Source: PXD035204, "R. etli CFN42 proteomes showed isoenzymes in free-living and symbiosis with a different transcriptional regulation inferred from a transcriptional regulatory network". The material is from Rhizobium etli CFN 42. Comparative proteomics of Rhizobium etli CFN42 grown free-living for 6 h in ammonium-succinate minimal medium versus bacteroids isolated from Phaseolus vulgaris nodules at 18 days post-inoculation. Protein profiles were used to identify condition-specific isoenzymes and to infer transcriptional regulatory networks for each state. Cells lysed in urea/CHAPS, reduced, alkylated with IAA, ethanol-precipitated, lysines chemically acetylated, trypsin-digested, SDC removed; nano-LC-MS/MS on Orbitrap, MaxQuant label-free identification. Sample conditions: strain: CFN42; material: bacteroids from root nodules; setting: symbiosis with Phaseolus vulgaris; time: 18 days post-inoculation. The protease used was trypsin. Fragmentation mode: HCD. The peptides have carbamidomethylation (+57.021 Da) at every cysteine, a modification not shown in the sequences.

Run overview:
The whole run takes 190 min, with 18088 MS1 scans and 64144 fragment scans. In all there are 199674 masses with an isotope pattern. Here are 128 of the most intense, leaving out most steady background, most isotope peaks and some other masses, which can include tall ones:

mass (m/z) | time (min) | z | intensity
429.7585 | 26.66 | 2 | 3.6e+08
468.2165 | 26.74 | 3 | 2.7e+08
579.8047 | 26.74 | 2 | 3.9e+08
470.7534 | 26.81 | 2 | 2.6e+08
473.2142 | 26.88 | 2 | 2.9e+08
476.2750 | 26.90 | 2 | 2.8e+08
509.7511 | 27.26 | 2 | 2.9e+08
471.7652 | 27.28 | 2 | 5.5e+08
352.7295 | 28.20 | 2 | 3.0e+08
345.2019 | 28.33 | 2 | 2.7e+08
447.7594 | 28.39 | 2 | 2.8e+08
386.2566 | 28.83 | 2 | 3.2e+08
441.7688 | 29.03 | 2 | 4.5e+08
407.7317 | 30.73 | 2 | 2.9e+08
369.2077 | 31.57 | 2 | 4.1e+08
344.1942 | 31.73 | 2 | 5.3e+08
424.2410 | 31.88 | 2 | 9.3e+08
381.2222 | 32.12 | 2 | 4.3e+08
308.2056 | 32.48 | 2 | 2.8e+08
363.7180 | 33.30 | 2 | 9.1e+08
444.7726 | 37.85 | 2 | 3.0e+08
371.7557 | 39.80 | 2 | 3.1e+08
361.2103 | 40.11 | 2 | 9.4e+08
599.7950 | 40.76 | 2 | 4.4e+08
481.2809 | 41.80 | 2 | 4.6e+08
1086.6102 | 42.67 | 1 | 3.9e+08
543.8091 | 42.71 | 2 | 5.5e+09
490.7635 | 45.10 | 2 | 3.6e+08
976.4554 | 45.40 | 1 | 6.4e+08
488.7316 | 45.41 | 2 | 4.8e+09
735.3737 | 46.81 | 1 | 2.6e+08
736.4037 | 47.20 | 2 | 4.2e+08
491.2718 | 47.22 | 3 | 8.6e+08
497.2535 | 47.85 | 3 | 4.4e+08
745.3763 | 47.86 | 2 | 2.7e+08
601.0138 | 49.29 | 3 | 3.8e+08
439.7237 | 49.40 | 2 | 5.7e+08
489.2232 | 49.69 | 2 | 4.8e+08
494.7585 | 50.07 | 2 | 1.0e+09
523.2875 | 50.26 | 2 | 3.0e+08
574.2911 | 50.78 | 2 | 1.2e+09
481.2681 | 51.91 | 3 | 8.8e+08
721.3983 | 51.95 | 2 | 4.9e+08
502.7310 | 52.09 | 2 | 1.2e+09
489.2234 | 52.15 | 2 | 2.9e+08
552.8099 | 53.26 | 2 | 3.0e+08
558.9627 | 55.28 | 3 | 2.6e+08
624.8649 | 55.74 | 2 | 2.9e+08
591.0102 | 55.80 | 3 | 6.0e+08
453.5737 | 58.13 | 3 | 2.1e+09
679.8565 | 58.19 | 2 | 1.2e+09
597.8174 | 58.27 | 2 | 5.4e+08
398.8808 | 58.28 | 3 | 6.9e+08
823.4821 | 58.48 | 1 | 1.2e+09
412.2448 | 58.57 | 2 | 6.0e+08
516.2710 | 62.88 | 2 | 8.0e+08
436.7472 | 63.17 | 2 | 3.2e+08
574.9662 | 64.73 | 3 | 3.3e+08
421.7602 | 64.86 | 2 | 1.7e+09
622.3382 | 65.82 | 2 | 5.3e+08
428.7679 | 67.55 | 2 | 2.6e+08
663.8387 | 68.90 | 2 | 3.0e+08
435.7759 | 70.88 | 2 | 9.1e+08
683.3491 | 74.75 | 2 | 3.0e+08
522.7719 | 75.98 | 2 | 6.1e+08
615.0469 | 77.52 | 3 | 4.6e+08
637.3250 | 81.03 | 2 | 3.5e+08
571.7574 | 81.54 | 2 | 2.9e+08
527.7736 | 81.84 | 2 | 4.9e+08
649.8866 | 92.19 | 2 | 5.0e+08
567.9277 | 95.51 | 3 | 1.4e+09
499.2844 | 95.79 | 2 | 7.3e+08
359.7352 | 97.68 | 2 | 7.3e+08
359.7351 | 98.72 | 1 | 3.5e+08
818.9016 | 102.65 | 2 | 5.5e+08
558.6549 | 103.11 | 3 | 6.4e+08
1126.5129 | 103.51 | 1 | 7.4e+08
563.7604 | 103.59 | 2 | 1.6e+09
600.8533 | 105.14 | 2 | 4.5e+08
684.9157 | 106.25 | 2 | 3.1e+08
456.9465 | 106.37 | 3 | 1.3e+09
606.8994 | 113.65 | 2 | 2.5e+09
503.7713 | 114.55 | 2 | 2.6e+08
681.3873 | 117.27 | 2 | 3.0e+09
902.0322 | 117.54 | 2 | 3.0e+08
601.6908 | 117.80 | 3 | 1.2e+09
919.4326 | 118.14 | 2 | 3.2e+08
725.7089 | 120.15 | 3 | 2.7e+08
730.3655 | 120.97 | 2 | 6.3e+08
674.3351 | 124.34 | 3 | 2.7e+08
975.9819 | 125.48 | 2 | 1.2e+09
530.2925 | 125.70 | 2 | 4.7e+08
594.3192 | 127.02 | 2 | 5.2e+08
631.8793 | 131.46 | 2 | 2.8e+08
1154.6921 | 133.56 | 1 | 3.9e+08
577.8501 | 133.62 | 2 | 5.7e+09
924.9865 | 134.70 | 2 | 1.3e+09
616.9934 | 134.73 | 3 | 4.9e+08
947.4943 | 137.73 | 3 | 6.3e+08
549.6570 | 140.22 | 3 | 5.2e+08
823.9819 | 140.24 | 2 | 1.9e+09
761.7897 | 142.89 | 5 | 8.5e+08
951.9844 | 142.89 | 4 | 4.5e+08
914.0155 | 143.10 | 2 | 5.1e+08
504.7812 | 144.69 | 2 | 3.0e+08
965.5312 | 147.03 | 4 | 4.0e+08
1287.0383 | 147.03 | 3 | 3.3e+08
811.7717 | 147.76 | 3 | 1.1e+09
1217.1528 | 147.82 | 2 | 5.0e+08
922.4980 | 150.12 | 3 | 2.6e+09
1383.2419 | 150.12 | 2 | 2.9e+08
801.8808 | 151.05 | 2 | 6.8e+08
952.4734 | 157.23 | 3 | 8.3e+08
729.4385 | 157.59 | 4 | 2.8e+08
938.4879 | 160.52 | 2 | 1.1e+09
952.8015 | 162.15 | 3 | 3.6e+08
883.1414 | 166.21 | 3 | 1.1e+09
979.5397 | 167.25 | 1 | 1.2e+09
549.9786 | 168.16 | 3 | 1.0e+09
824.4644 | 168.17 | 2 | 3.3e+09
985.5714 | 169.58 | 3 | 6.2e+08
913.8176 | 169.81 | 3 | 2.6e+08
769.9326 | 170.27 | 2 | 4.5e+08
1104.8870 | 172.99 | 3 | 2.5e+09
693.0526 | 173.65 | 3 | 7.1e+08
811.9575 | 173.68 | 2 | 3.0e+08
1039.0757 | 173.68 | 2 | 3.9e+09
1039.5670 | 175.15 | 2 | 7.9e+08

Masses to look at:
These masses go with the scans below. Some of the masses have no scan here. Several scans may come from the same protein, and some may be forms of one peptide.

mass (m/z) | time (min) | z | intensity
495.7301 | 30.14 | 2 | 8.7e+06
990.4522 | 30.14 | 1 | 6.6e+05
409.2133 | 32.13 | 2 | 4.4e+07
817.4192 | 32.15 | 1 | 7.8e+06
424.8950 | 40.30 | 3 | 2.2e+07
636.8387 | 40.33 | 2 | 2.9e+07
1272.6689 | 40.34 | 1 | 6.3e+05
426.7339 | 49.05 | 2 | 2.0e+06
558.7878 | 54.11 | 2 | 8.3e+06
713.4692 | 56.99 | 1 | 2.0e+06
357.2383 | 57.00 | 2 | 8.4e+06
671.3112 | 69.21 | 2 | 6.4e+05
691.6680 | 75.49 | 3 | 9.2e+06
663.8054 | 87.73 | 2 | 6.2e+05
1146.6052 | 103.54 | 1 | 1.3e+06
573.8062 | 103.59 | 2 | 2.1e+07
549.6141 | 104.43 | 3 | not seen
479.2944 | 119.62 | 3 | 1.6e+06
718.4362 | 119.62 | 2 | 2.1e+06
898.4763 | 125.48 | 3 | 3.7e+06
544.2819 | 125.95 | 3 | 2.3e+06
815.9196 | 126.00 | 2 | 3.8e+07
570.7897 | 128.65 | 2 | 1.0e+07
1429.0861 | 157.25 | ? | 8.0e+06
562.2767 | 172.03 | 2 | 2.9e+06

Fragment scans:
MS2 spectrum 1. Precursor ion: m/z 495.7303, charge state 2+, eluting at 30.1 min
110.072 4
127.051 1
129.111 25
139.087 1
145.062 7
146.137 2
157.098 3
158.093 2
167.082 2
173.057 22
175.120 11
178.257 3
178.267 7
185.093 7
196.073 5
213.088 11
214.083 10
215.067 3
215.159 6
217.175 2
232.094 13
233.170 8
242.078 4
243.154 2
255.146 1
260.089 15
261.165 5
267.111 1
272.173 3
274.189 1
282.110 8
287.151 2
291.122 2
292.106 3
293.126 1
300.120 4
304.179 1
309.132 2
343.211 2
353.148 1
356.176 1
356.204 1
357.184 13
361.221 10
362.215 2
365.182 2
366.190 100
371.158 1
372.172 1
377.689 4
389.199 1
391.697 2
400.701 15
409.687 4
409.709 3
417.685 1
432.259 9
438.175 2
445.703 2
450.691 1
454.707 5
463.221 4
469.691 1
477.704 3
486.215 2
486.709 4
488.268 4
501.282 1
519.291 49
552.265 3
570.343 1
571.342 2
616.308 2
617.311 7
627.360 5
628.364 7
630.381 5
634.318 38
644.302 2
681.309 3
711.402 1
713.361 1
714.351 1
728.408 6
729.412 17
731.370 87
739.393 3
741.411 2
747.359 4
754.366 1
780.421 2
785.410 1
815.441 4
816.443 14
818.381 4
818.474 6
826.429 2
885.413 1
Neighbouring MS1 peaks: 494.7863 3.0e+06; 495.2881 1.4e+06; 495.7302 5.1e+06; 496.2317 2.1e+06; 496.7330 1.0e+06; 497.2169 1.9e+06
Identified fragments: 145.062 is a2, 157.098 is int(SP-CO), 158.093 is y1-NH3, 167.082 is int(SP-H2O), 173.057 is b2, 175.120 is y1, 185.093 is int(SP), 213.088 is int(PD), 232.094 is a3, 242.078 is b3-H2O, 260.089 is b3, 274.189 is y2, 282.110 is int(SPD-H2O), 300.120 is int(SPD), 343.211 is y3-H2O, 357.184 is y7-H2O^2, 361.221 is y3, 366.190 is y7^2, 371.158 is int(PDSA), 400.701 is y8-H2O^2, 409.709 is y8^2, 432.259 is y4, 501.282 is y5-H2O, 519.291 is y5, 616.308 is y6-H2O, 634.318 is y6, 713.361 is y7-H2O, 714.351 is y7-NH3, 731.370 is y7
Top hit: DGSPDSASVR
Estimated probability: 99%
From: Hypothetical conserved protein (RHE_CH02181, Q2K873)

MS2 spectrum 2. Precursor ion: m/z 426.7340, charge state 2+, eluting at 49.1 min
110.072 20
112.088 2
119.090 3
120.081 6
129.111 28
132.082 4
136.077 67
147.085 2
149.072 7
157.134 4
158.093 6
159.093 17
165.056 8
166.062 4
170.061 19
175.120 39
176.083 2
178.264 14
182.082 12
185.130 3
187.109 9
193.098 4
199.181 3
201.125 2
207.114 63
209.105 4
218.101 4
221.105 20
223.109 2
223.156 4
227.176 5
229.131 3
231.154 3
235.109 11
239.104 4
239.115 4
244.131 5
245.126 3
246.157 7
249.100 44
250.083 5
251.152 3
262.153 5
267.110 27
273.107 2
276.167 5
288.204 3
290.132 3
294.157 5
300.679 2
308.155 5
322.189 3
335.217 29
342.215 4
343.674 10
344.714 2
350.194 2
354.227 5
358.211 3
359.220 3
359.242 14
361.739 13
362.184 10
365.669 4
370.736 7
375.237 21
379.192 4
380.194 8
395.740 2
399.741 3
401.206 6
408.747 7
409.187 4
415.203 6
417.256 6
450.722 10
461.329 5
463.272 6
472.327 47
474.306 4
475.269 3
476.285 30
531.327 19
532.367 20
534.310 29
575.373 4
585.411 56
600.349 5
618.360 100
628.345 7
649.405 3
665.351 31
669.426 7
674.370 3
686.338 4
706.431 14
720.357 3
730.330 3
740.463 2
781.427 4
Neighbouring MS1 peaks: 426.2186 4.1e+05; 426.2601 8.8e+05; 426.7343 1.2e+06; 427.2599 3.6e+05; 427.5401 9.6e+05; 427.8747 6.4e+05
Identified fragments: 112.088 is immonium R-NH3, 136.077 is immonium Y, 158.093 is y1-NH3, 175.120 is y1, 207.114 is a2, 235.109 is b2, 244.131 is int(SGV), 245.126 is y2-NH3, 262.153 is y2, 300.679 is y6-H2O^2, 358.211 is y3-NH3, 375.237 is y3, 474.306 is y4, 531.327 is y5, 600.349 is y6-H2O, 618.360 is y6, 781.427 is y7
Top hit: AYSGVLSR
Estimated probability: 99%
From: Hypothetical conserved membrane protein (RHE_CH01503, Q2KA30)

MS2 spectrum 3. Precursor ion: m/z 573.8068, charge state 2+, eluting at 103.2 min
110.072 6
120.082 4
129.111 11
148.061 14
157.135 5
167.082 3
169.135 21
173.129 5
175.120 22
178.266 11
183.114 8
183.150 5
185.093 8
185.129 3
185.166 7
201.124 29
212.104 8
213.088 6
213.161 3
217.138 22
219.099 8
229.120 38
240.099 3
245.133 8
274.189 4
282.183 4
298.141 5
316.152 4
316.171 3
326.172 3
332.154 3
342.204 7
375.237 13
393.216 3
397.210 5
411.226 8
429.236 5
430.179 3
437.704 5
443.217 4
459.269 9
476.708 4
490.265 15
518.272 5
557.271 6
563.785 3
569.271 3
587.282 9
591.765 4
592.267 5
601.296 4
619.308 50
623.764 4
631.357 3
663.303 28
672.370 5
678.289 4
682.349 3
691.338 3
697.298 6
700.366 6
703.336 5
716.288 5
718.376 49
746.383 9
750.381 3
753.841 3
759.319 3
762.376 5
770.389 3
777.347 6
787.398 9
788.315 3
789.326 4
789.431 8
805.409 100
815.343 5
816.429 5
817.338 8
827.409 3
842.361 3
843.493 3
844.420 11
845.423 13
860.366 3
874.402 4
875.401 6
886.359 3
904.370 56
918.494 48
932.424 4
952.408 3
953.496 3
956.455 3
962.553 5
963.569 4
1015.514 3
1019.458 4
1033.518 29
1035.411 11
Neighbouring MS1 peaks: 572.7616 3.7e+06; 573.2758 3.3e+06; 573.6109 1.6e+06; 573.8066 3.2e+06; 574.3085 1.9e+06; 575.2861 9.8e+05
Identified fragments: 175.120 is y1, 201.124 is a2, 229.120 is b2, 274.189 is y2, 298.141 is int(DLS-H2O), 316.152 is int(DLS), 342.204 is b3, 375.237 is y3, 411.226 is b4-H2O, 429.236 is b4, 490.265 is y4, 601.296 is y5-H2O, 619.308 is y5, 700.366 is y6-H2O, 718.376 is y6, 787.398 is y7-H2O, 805.409 is y7, 918.494 is y8, 1015.514 is y9-H2O, 1033.518 is y9
Top hit: LDLSVEDTVR
Estimated probability: 99%
From: DNA-directed RNA polymerase subunit beta (rpoB, Q2K9M4)

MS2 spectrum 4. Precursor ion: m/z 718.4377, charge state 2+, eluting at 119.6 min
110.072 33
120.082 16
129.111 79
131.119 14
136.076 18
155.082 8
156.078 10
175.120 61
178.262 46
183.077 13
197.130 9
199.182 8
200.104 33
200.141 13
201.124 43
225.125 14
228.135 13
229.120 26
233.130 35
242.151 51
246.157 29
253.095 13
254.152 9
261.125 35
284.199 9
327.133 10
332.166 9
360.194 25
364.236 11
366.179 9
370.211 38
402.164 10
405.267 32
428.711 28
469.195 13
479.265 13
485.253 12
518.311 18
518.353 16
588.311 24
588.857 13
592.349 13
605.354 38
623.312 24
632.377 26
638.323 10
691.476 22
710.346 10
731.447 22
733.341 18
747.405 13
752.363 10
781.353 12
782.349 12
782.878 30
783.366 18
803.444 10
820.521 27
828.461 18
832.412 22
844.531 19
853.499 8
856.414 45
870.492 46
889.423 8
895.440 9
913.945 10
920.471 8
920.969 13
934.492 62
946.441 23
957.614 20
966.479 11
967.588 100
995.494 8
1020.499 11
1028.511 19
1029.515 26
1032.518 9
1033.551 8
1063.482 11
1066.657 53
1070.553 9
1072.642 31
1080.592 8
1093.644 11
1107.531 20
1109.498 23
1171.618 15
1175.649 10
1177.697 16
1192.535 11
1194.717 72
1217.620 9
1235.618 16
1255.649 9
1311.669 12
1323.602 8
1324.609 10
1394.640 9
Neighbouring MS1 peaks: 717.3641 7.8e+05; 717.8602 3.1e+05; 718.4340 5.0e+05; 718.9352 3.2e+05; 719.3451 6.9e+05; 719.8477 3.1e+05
Identified fragments: 110.072 is immonium H, 175.120 is y1, 199.182 is a2, 364.236 is b3, 479.265 is b4, 592.349 is b5, 605.354 is y11^2, 632.377 is y6, 731.447 is y7, 844.531 is y8, 957.614 is y9, 1072.642 is y10
Top hit: LIHDLLVGTVTVR
Estimated probability: 90%
From: Hypothetical conserved membrane protein (RHE_CH01503, Q2KA30)

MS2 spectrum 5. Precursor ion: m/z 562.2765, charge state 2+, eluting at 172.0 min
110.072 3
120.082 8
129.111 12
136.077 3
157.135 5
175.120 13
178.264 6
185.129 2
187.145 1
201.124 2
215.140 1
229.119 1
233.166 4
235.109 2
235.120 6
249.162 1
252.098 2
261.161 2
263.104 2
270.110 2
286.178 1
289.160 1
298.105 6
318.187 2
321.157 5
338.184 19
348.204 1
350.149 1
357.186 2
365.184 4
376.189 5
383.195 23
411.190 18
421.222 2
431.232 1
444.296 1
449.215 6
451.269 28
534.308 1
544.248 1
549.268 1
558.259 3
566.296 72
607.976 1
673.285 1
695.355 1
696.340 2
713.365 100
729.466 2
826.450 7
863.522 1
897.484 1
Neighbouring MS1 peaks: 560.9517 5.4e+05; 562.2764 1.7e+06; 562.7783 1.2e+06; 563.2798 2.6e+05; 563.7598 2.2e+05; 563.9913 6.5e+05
Identified fragments: 120.082 is immonium F, 136.077 is immonium Y, 157.135 is int(AL-CO), 175.120 is y1, 185.129 is int(AL), 201.124 is int(DI-CO), 229.119 is int(DI), 233.166 is int(LF-CO), 235.109 is int(FD-CO), 261.161 is int(LF), 263.104 is int(FD), 270.110 is a3, 298.105 is b3, 321.157 is y2-NH3, 338.184 is y2, 357.186 is y5^2, 376.189 is int(LFD), 383.195 is a4, 411.190 is b4, 451.269 is y3, 549.268 is y4-NH3, 558.259 is b5, 566.296 is y4, 673.285 is b6, 695.355 is y5-H2O, 696.340 is y5-NH3, 713.365 is y5, 826.450 is y6, 897.484 is y7
Top hit: [Gln->pyro-Glu]-QDALFDIYR
Estimated probability: 99%
From: DNA-directed RNA polymerase subunit beta (rpoB, Q2K9M4)

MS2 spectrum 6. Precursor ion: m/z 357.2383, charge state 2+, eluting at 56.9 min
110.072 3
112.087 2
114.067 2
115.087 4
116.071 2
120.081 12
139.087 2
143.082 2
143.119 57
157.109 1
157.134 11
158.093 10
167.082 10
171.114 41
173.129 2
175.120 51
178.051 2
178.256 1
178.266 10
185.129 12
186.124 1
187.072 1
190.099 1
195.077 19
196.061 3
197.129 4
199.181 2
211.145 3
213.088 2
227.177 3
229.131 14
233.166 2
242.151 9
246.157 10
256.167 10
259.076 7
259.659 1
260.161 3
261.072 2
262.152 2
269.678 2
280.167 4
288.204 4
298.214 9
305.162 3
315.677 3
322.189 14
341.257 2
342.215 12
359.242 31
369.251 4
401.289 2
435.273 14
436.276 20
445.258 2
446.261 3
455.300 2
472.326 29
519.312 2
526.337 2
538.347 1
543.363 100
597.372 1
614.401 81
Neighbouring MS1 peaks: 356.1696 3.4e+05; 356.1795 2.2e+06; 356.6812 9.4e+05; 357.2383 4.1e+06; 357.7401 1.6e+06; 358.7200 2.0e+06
Identified fragments: 112.087 is immonium R-NH3, 115.087 is int(AA-CO), 143.082 is int(AA), 143.119 is a2, 157.109 is y1-H2O, 157.134 is int(AL-CO), 158.093 is y1-NH3, 171.114 is b2, 175.120 is y1, 185.129 is int(AL), 199.181 is int(LL-CO), 227.177 is int(LL), 229.131 is y2-NH3, 242.151 is b3, 246.157 is y2, 256.167 is int(AAL), 298.214 is int(ALL), 342.215 is y3-NH3, 359.242 is y3, 369.251 is int(AALL), 455.300 is y4-NH3, 472.326 is y4, 526.337 is y5-NH3, 543.363 is y5, 597.372 is y6-NH3, 614.401 is y6
Top hit: VAALLAR
Estimated probability: 95%
From: Hypothetical conserved protein (RHE_CH02181, Q2K873)

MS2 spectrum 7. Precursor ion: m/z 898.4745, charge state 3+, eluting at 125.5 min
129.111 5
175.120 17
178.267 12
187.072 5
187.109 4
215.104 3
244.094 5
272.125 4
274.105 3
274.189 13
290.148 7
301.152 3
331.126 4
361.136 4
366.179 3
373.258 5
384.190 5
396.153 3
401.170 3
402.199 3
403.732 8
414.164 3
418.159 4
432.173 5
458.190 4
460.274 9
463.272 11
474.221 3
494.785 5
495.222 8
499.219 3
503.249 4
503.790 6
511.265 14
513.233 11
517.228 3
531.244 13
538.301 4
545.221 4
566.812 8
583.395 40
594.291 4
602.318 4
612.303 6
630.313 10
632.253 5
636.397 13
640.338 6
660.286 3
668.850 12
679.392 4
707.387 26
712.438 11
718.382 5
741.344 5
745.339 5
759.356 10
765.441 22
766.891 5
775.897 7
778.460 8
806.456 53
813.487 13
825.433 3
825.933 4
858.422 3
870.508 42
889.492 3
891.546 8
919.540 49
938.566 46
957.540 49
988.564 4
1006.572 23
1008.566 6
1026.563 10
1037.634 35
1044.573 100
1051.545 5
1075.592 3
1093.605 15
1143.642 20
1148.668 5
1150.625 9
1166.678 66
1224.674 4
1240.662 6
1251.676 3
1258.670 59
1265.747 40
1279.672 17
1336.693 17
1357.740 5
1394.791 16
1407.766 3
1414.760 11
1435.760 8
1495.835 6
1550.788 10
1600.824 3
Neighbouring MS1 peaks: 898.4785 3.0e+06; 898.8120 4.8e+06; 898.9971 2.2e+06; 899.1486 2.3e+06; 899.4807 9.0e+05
Identified fragments: 175.120 is y1, 187.072 is int(GE), 187.109 is int(VS), 215.104 is int(VD), 244.094 is int(GEG), 272.125 is int(GVD), 274.105 is int(SGE), 274.189 is y2, 331.126 is int(SGEG), 361.136 is int(SSGE), 373.258 is y3, 401.170 is int(EGVD), 403.732 is b8^2, 460.274 is b9^2, 494.785 is b10-H2O^2, 503.790 is b10^2, 511.265 is b5, 538.301 is b11-H2O^2, 566.812 is b12-H2O^2, 583.395 is y5, 640.338 is b13^2, 668.850 is b14^2, 679.392 is a7, 707.387 is b7, 712.438 is y6, 718.382 is b15^2, 766.891 is b16-H2O^2, 775.897 is b16^2, 778.460 is a8, 806.456 is b8, 813.487 is y7, 825.433 is b17^2, 825.933 is b17^2 isotope, 870.508 is y8, 891.546 is a9, 919.540 is b9, 957.540 is y9, 988.564 is b10-H2O, 1006.572 is b10, 1026.563 is y10-H2O, 1044.573 is y10, 1075.592 is b11-H2O, 1093.605 is b11, 1143.642 is y11, 1150.625 is b12, 1240.662 is y12-H2O, 1251.676 is a13, 1258.670 is y12, 1279.672 is b13, 1336.693 is b14, 1357.740 is y13, 1407.766 is a15, 1414.760 is y14, 1435.760 is b15, 1550.788 is b16, 1600.824 is y16
Top hit: RPAGEPVVLSSGEGVDVSSGTEPLVVR
Estimated probability: 99%
From: Hypothetical conserved protein (RHE_CH02181, Q2K873)

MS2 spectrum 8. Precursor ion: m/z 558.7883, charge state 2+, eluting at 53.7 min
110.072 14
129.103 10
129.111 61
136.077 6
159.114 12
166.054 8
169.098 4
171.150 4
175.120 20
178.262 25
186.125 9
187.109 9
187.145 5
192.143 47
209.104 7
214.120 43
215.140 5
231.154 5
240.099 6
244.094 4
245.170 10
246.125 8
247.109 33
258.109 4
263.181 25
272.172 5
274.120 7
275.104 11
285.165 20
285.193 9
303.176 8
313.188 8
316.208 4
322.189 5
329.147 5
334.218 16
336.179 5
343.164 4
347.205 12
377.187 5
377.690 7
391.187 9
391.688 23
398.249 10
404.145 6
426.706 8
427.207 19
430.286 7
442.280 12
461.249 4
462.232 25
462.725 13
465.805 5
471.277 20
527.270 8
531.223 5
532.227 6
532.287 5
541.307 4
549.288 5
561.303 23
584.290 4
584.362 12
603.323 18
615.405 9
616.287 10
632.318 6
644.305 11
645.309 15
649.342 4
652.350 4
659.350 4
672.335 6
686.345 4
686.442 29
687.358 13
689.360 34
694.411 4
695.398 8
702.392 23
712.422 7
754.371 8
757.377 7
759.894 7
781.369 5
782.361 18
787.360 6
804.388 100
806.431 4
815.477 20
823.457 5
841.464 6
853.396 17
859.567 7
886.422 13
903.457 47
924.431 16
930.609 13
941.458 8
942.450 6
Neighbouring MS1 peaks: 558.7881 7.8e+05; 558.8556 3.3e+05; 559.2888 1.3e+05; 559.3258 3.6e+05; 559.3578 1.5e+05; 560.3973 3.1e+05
Identified fragments: 175.120 is y1, 186.125 is a3, 214.120 is b3, 285.193 is a4, 313.188 is b4, 336.179 is y6-H2O^2, 343.164 is int(VDQ), 347.205 is y3, 462.232 is y4, 561.303 is y5, 672.335 is y6-NH3, 689.360 is y6, 787.360 is y7-NH3, 804.388 is y7, 903.457 is y8, 942.450 is b10
Top hit: GGVVDQVDATR
Estimated probability: 99%
From: DNA-directed RNA polymerase subunit beta (rpoB, Q2K9M4)

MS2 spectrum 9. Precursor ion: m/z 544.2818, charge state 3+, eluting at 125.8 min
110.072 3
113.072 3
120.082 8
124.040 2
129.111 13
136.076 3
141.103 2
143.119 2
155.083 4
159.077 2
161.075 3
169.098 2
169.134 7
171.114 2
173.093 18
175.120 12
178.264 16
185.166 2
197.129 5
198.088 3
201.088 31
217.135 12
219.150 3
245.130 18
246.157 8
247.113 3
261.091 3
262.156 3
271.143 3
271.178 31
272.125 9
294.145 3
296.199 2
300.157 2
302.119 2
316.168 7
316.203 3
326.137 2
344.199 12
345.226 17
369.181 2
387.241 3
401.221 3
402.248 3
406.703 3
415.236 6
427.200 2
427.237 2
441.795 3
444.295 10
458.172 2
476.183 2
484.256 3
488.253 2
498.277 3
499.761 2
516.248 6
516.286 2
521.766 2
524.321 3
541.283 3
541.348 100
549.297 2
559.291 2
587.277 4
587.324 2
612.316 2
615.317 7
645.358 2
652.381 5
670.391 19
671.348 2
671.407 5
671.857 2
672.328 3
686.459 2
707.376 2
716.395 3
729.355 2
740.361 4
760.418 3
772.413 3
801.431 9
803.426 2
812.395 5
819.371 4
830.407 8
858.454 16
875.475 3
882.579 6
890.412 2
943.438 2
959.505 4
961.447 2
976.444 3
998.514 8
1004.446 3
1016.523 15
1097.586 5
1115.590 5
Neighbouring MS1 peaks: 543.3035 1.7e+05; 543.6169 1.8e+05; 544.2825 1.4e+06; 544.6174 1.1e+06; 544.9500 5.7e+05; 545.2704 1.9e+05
Identified fragments: 120.082 is immonium F, 141.103 is int(AP-CO), 143.119 is int(VA-CO), 159.077 is int(GT), 169.098 is int(AP), 169.134 is int(PV-CO), 171.114 is int(VA), 173.093 is a2, 175.120 is y1, 197.129 is int(PV), 201.088 is b2, 217.135 is int(PF-CO), 245.130 is int(PF), 246.157 is y2, 261.091 is int(ME), 271.178 is y5^2, 272.125 is b3, 296.199 is int(PVV), 316.168 is int(APF), 344.199 is int(PFV), 345.226 is y3, 369.181 is b4, 401.221 is y7^2, 415.236 is int(APFV), 444.295 is y4, 488.253 is a5, 499.761 is y10-H2O^2, 516.248 is b5, 524.321 is y5-NH3, 541.348 is y5, 549.297 is y11-H2O^2, 559.291 is int(PFVGTG), 587.324 is a6, 615.317 is b6, 652.381 is y6-H2O, 670.391 is y6, 801.431 is y7, 812.395 is b9-H2O, 830.407 is b9, 858.454 is y8, 943.438 is b10-H2O, 959.505 is y9, 961.447 is b10, 998.514 is y10-H2O, 1016.523 is y10, 1097.586 is y11-H2O, 1115.590 is y11
Top hit: AEAPFVGTGMEPVVAR
Estimated probability: 99%
From: DNA-directed RNA polymerase subunit beta (rpoB, Q2K9M4)

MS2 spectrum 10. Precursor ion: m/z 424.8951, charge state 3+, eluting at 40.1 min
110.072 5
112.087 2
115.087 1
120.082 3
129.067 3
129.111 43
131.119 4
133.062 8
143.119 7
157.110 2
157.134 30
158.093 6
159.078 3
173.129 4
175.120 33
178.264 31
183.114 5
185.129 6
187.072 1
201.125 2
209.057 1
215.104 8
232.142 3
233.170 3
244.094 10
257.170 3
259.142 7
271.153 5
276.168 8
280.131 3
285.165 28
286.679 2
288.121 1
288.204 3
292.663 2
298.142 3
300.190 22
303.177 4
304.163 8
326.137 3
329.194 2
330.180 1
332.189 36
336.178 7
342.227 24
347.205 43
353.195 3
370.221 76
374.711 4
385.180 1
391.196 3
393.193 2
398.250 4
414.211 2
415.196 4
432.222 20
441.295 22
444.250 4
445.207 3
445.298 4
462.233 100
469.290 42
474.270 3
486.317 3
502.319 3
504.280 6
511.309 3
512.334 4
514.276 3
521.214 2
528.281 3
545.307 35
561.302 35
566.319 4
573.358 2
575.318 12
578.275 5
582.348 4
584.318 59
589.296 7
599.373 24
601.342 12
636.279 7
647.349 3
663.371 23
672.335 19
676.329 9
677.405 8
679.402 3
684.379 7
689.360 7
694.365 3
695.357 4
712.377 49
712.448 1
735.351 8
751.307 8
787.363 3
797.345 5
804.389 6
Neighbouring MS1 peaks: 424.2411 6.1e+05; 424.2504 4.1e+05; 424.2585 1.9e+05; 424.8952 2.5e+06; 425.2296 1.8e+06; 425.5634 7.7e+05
Compared with scan 8, this peptide measures about 156.10 Da heavier. The peaks in common include that scan's y1, y3, y4, y5, y6 and y7. Moved by the same mass: scan 8's b3 to 370.221 (b4 here), b4 to 469.290 (b5 here).
Identified fragments: 112.087 is immonium R-NH3, 157.110 is y1-H2O, 158.093 is y1-NH3, 159.078 is int(DA-CO), 175.120 is y1, 187.072 is int(DA), 215.104 is int(VD), 244.094 is int(DQ), 259.142 is y2-NH3, 271.153 is b3, 276.168 is y2, 288.121 is int(DAT), 292.663 is b6^2, 329.194 is y3-H2O, 330.180 is y3-NH3, 336.178 is y6-H2O^2, 342.227 is a4, 347.205 is y3, 353.195 is b4-NH3, 370.221 is b4, 441.295 is a5, 445.207 is y4-NH3, 462.233 is y4, 469.290 is b5, 561.302 is y5, 584.318 is b6, 672.335 is y6-NH3, 684.379 is a7, 689.360 is y6, 694.365 is b7-H2O, 695.357 is b7-NH3, 712.377 is b7, 787.363 is y7-NH3, 804.389 is y7
Top hit: RGGVVDQVDATR
Estimated probability: 99%
From: DNA-directed RNA polymerase subunit beta (rpoB, Q2K9M4)

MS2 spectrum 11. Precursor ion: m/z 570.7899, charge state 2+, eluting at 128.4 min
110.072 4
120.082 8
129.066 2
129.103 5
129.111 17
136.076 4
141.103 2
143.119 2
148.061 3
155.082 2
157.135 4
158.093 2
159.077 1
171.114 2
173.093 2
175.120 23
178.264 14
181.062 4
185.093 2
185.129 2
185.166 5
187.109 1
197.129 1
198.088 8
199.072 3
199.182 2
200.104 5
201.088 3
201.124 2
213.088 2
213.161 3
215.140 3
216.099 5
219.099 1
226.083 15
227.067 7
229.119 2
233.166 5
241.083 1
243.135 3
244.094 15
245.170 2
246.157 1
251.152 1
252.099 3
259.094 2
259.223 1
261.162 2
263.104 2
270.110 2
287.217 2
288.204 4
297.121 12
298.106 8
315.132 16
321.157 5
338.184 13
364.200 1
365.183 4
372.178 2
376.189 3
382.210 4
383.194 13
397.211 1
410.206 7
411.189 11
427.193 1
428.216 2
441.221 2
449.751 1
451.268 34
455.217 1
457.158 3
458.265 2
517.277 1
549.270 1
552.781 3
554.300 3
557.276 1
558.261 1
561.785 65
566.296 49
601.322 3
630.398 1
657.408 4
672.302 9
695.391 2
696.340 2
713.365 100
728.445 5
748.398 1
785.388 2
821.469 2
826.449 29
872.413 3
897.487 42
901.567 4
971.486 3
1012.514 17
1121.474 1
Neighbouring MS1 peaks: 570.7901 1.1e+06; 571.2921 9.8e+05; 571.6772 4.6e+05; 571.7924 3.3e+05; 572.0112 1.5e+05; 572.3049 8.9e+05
Compared with scan 5, this peptide measures about 17.03 Da heavier. Recurring here: scan 5's y1, y2, y3, y4, y5, y6 and y7. Shifted by that mass: scan 5's b3 to 315.132, b4 to 428.216.
Identified fragments: 120.082 is immonium F, 136.076 is immonium Y, 157.135 is int(AL-CO), 158.093 is y1-NH3, 175.120 is y1, 185.129 is int(AL), 201.124 is int(DI-CO), 216.099 is a2, 226.083 is b2-H2O, 227.067 is b2-NH3, 229.119 is int(DI), 233.166 is int(LF-CO), 244.094 is b2, 261.162 is int(LF), 263.104 is int(FD), 297.121 is b3-H2O, 298.106 is b3-NH3, 315.132 is b3, 321.157 is y2-NH3, 338.184 is y2, 376.189 is int(LFD), 410.206 is b4-H2O, 411.189 is b4-NH3, 428.216 is b4, 451.268 is y3, 549.270 is y4-NH3, 557.276 is b5-H2O, 558.261 is b5-NH3, 561.785 is prec-H2O^2, 566.296 is y4, 672.302 is b6-H2O, 696.340 is y5-NH3, 713.365 is y5, 785.388 is b7-H2O, 826.449 is y6, 897.487 is y7, 1012.514 is y8
Top hit: QDALFDIYR
Estimated probability: 99%
From: DNA-directed RNA polymerase subunit beta (rpoB, Q2K9M4)

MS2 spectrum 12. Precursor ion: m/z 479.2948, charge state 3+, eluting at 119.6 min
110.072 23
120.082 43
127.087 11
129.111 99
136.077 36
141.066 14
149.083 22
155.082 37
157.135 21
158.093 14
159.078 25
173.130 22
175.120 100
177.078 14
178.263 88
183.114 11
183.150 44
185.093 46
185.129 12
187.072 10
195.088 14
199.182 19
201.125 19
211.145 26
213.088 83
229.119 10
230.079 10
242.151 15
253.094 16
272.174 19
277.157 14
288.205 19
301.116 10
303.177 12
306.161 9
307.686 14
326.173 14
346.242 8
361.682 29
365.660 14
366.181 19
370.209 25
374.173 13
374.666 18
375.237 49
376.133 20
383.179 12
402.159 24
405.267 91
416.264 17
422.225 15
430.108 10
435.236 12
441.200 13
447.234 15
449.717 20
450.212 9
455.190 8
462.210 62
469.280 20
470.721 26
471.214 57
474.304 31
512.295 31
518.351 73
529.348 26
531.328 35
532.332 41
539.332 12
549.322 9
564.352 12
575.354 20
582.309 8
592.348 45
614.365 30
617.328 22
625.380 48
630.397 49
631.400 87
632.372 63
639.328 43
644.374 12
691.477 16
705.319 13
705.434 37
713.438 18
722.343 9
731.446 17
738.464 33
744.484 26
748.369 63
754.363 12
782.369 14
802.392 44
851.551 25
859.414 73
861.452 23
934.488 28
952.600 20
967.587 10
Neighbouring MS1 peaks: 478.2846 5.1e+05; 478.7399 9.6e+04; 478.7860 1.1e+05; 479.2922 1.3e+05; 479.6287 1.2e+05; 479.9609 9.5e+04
Same neutral mass as scan 4, at another charge and at about the same time. Recurring here: that scan's b5, y1, y6 and y7.
Identified fragments: 110.072 is immonium H, 158.093 is y1-NH3, 175.120 is y1, 199.182 is a2, 307.686 is y6-H2O^2, 375.237 is y3, 474.304 is y4, 531.328 is b10^2, 564.352 is a5, 575.354 is y5, 592.348 is b5, 614.365 is y6-H2O, 632.372 is y6, 705.434 is b6, 713.438 is y7-H2O, 731.446 is y7
Top hit: LIHDLLVGTVTVR
Estimated probability: 99%
From: Hypothetical conserved membrane protein (RHE_CH01503, Q2KA30)

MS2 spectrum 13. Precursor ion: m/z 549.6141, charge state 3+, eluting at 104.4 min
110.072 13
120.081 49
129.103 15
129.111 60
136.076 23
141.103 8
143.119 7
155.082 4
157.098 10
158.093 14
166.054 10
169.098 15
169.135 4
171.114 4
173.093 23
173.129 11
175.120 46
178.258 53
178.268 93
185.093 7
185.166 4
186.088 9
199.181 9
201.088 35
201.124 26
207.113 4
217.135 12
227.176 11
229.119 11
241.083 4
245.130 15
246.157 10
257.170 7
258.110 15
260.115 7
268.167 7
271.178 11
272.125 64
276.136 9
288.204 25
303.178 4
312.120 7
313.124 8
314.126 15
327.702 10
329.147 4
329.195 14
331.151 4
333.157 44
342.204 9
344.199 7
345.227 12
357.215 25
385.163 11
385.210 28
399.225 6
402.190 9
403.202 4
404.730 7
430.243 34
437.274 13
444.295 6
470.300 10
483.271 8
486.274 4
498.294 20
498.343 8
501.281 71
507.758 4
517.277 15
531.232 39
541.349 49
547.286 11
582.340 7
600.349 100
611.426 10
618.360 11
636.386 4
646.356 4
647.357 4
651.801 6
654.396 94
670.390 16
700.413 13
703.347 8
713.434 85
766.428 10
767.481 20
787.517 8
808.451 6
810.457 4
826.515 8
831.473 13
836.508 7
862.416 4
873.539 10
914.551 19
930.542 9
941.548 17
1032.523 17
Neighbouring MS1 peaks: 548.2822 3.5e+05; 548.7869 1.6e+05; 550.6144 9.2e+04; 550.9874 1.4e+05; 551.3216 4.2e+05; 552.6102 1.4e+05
Compared with scan 9, this peptide measures about 16.00 Da heavier. The peaks in common include scan 9's b3, y1, y2, y3, y4, y5, y5^2 and y6. Shifted by that mass: that scan's y10 to 1032.523.
Identified fragments: 120.081 is immonium F, 158.093 is y1-NH3, 173.093 is a2, 175.120 is y1, 201.088 is b2, 246.157 is y2, 271.178 is y5^2, 272.125 is b3, 345.227 is y3, 444.295 is y4, 507.758 is y10-H2O^2, 541.349 is y5, 670.390 is y6, 810.457 is y8-CH4SO, 1032.523 is y10
Top hit: AEAPFVGTGM[Oxidation]EPVVAR
Estimated probability: 99%
From: DNA-directed RNA polymerase subunit beta (rpoB, Q2K9M4)

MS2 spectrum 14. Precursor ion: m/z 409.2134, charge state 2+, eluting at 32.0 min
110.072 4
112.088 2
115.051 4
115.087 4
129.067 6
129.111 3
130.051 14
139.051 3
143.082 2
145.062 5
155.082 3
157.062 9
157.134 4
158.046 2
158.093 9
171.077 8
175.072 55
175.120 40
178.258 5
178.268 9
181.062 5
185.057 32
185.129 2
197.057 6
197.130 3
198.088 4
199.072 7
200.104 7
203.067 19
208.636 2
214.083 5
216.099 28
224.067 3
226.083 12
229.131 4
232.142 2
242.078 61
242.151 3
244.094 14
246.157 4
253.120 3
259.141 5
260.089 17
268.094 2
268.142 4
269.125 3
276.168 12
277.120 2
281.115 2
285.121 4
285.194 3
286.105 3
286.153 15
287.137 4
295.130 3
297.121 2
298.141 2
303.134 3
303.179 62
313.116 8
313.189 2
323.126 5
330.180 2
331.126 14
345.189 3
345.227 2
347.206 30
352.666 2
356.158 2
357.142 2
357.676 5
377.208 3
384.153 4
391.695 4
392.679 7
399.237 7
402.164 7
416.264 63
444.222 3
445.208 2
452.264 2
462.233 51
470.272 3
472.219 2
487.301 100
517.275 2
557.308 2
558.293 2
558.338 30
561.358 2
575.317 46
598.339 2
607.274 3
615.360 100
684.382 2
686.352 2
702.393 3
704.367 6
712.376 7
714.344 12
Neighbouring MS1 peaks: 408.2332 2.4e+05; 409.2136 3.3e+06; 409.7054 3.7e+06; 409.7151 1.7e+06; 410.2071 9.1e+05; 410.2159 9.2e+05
Identified fragments: 112.088 is immonium R-NH3, 115.087 is int(AA-CO), 129.067 is int(GA), 143.082 is int(AA), 145.062 is int(SG), 157.134 is int(AI-CO), 158.093 is y1-NH3, 175.072 is a2, 175.120 is y1, 185.057 is b2-H2O, 185.129 is int(AI), 198.088 is int(SGA-H2O), 200.104 is int(GAA), 203.067 is b2, 208.636 is y4^2, 216.099 is int(SGA), 229.131 is y2-NH3, 242.078 is b3-H2O, 242.151 is int(AIG), 246.157 is y2, 260.089 is b3, 286.153 is y3-NH3, 287.137 is int(SGAA), 303.134 is a4, 303.179 is y3, 313.116 is b4-H2O, 313.189 is int(GAAI), 331.126 is b4, 384.153 is b5-H2O, 399.237 is y4-NH3, 402.164 is b5, 416.264 is y4, 470.272 is y5-NH3, 487.301 is y5, 558.338 is y6, 598.339 is y7-NH3, 615.360 is y7, 684.382 is y8-H2O, 702.393 is y8
Top hit: DSGAAIGAR
Estimated probability: 99%
From: DNA-directed RNA polymerase subunit beta (rpoB, Q2K9M4)

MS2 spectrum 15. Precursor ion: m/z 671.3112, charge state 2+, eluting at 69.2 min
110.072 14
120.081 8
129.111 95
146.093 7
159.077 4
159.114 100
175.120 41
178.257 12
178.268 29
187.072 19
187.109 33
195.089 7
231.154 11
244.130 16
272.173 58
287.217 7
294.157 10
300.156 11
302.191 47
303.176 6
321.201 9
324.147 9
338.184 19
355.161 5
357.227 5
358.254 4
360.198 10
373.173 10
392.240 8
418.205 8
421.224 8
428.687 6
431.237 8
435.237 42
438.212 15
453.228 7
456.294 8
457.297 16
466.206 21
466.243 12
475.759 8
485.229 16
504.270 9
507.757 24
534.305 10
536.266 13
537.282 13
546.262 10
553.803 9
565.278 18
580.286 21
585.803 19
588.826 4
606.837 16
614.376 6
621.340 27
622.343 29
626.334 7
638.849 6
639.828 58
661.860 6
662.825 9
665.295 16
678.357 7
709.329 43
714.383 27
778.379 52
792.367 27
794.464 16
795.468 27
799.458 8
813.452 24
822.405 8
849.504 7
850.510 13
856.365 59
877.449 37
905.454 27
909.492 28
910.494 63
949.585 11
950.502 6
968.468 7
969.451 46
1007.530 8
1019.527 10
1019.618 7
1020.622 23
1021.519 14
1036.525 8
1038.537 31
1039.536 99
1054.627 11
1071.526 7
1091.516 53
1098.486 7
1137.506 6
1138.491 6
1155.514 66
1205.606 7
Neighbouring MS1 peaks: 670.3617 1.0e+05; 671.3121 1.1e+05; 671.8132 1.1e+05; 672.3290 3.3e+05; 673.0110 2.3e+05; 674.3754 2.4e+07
Identified fragments: 159.114 is a2, 175.120 is y1, 187.109 is b2, 244.130 is b3, 300.156 is int(GEL), 338.184 is y2, 373.173 is b4, 428.687 is y6^2, 453.228 is y7-CH4SO^2, 466.243 is y3, 485.229 is y7^2, 580.286 is y4, 709.329 is y5, 792.367 is y6-CH4SO, 856.365 is y6, 905.454 is y7-CH4SO, 969.451 is y7, 1091.516 is y9-CH4SO, 1098.486 is y8, 1137.506 is y9-H2O, 1138.491 is y9-NH3, 1155.514 is y9
Top hit: SVGELM[Oxidation]ENQYR
Estimated probability: 99%
From: DNA-directed RNA polymerase subunit beta (rpoB, Q2K9M4)

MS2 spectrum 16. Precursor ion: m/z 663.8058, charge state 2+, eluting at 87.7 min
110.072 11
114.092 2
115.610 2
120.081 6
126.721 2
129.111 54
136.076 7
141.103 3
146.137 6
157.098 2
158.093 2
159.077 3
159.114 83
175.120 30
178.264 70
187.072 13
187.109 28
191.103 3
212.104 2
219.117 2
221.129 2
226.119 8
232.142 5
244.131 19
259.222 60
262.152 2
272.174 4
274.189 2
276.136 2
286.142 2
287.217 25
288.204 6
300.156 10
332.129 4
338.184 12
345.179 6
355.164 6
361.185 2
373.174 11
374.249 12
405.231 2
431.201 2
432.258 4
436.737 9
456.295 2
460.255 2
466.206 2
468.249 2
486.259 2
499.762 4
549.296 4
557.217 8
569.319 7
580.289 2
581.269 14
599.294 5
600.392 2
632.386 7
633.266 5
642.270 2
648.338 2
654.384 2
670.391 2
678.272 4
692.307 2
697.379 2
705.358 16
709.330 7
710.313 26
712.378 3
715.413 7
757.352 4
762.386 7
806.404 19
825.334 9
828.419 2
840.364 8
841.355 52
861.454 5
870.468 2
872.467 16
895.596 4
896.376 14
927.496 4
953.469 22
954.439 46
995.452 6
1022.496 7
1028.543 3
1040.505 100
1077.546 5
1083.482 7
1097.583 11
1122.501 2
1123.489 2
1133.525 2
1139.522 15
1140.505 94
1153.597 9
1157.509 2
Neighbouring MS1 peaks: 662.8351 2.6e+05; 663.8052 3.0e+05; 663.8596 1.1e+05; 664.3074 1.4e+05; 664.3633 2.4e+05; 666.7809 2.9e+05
Against scan 15, this peptide measures about 15.01 Da lighter. Recurring here: that scan's b2, b3, b4, y1 and y2. Shifted by that mass: scan 15's y6 to 841.355, y7 to 954.439, y8 to 1083.482, y9 to 1140.505.
Identified fragments: 136.076 is immonium Y, 158.093 is y1-NH3, 159.114 is a2, 175.120 is y1, 187.109 is b2, 226.119 is b3-H2O, 244.131 is b3, 286.142 is int(VGE), 300.156 is int(GEL), 338.184 is y2, 345.179 is a4, 355.164 is b4-H2O, 373.174 is b4, 431.201 is int(GELM), 468.249 is b5-H2O, 486.259 is b5, 581.269 is y4, 599.294 is b6-H2O, 692.307 is y5-H2O, 710.313 is y5, 841.355 is y6, 954.439 is y7, 1083.482 is y8, 1122.501 is y9-H2O, 1140.505 is y9
Top hit: SVGELMEN[Deamidated]QYR
Estimated probability: 50%
Lower-ranked matches: SVGELMENQ[Deamidated]YR, probability 45%
Localization is not certain.
From: DNA-directed RNA polymerase subunit beta (rpoB, Q2K9M4)

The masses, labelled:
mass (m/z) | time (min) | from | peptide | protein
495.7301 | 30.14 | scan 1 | DGSPDSASVR | Hypothetical conserved protein (Q2K873)
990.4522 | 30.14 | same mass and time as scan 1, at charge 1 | DGSPDSASVR | Hypothetical conserved protein (Q2K873)
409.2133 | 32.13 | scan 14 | DSGAAIGAR | rpoB
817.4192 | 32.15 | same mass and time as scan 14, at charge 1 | DSGAAIGAR | rpoB
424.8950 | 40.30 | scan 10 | RGGVVDQVDATR | rpoB
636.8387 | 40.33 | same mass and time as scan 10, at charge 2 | RGGVVDQVDATR | rpoB
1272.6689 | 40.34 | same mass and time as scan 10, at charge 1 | RGGVVDQVDATR | rpoB
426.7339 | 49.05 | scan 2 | AYSGVLSR | Hypothetical conserved membrane protein (Q2KA30)
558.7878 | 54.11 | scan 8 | GGVVDQVDATR | rpoB
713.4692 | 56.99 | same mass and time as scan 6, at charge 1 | VAALLAR | Hypothetical conserved protein (Q2K873)
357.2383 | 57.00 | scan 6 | VAALLAR | Hypothetical conserved protein (Q2K873)
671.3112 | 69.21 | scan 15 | SVGELM[Oxidation]ENQYR | rpoB
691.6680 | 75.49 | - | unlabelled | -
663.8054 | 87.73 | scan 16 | SVGELMEN[Deamidated]QYR (site uncertain) | rpoB
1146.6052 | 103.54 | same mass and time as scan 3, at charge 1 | LDLSVEDTVR | rpoB
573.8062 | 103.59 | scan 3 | LDLSVEDTVR | rpoB
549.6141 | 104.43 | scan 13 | AEAPFVGTGM[Oxidation]EPVVAR | rpoB
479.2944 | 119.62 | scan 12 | LIHDLLVGTVTVR | Hypothetical conserved membrane protein (Q2KA30)
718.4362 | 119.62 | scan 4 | LIHDLLVGTVTVR | Hypothetical conserved membrane protein (Q2KA30)
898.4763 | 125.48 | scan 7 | RPAGEPVVLSSGEGVDVSSGTEPLVVR | Hypothetical conserved protein (Q2K873)
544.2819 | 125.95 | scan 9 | AEAPFVGTGMEPVVAR | rpoB
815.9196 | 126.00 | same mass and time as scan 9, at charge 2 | AEAPFVGTGMEPVVAR | rpoB
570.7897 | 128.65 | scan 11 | QDALFDIYR | rpoB
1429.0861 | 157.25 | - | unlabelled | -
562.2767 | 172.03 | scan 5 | [Gln->pyro-Glu]-QDALFDIYR | rpoB

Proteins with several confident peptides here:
- Scans 1, 6 and 7: 3 peptides of Hypothetical conserved protein (RHE_CH02181, Q2K873). These scans cover residues 66-75, 130-156 and 163-169 of its 175 residues.
- Scans 2, 4 and 12: 2 peptides of Hypothetical conserved membrane protein (RHE_CH01503, Q2KA30). These scans cover residues 17-24 and 138-150 of its 152 residues.
- Scans 3, 5, 8, 9, 10, 11, 13, 14, 15 and 16: 7 peptides of DNA-directed RNA polymerase subunit beta (rpoB, Q2K9M4). These scans cover residues 370-378, 419-428, 465-475 and 705-741 of its 1379 residues.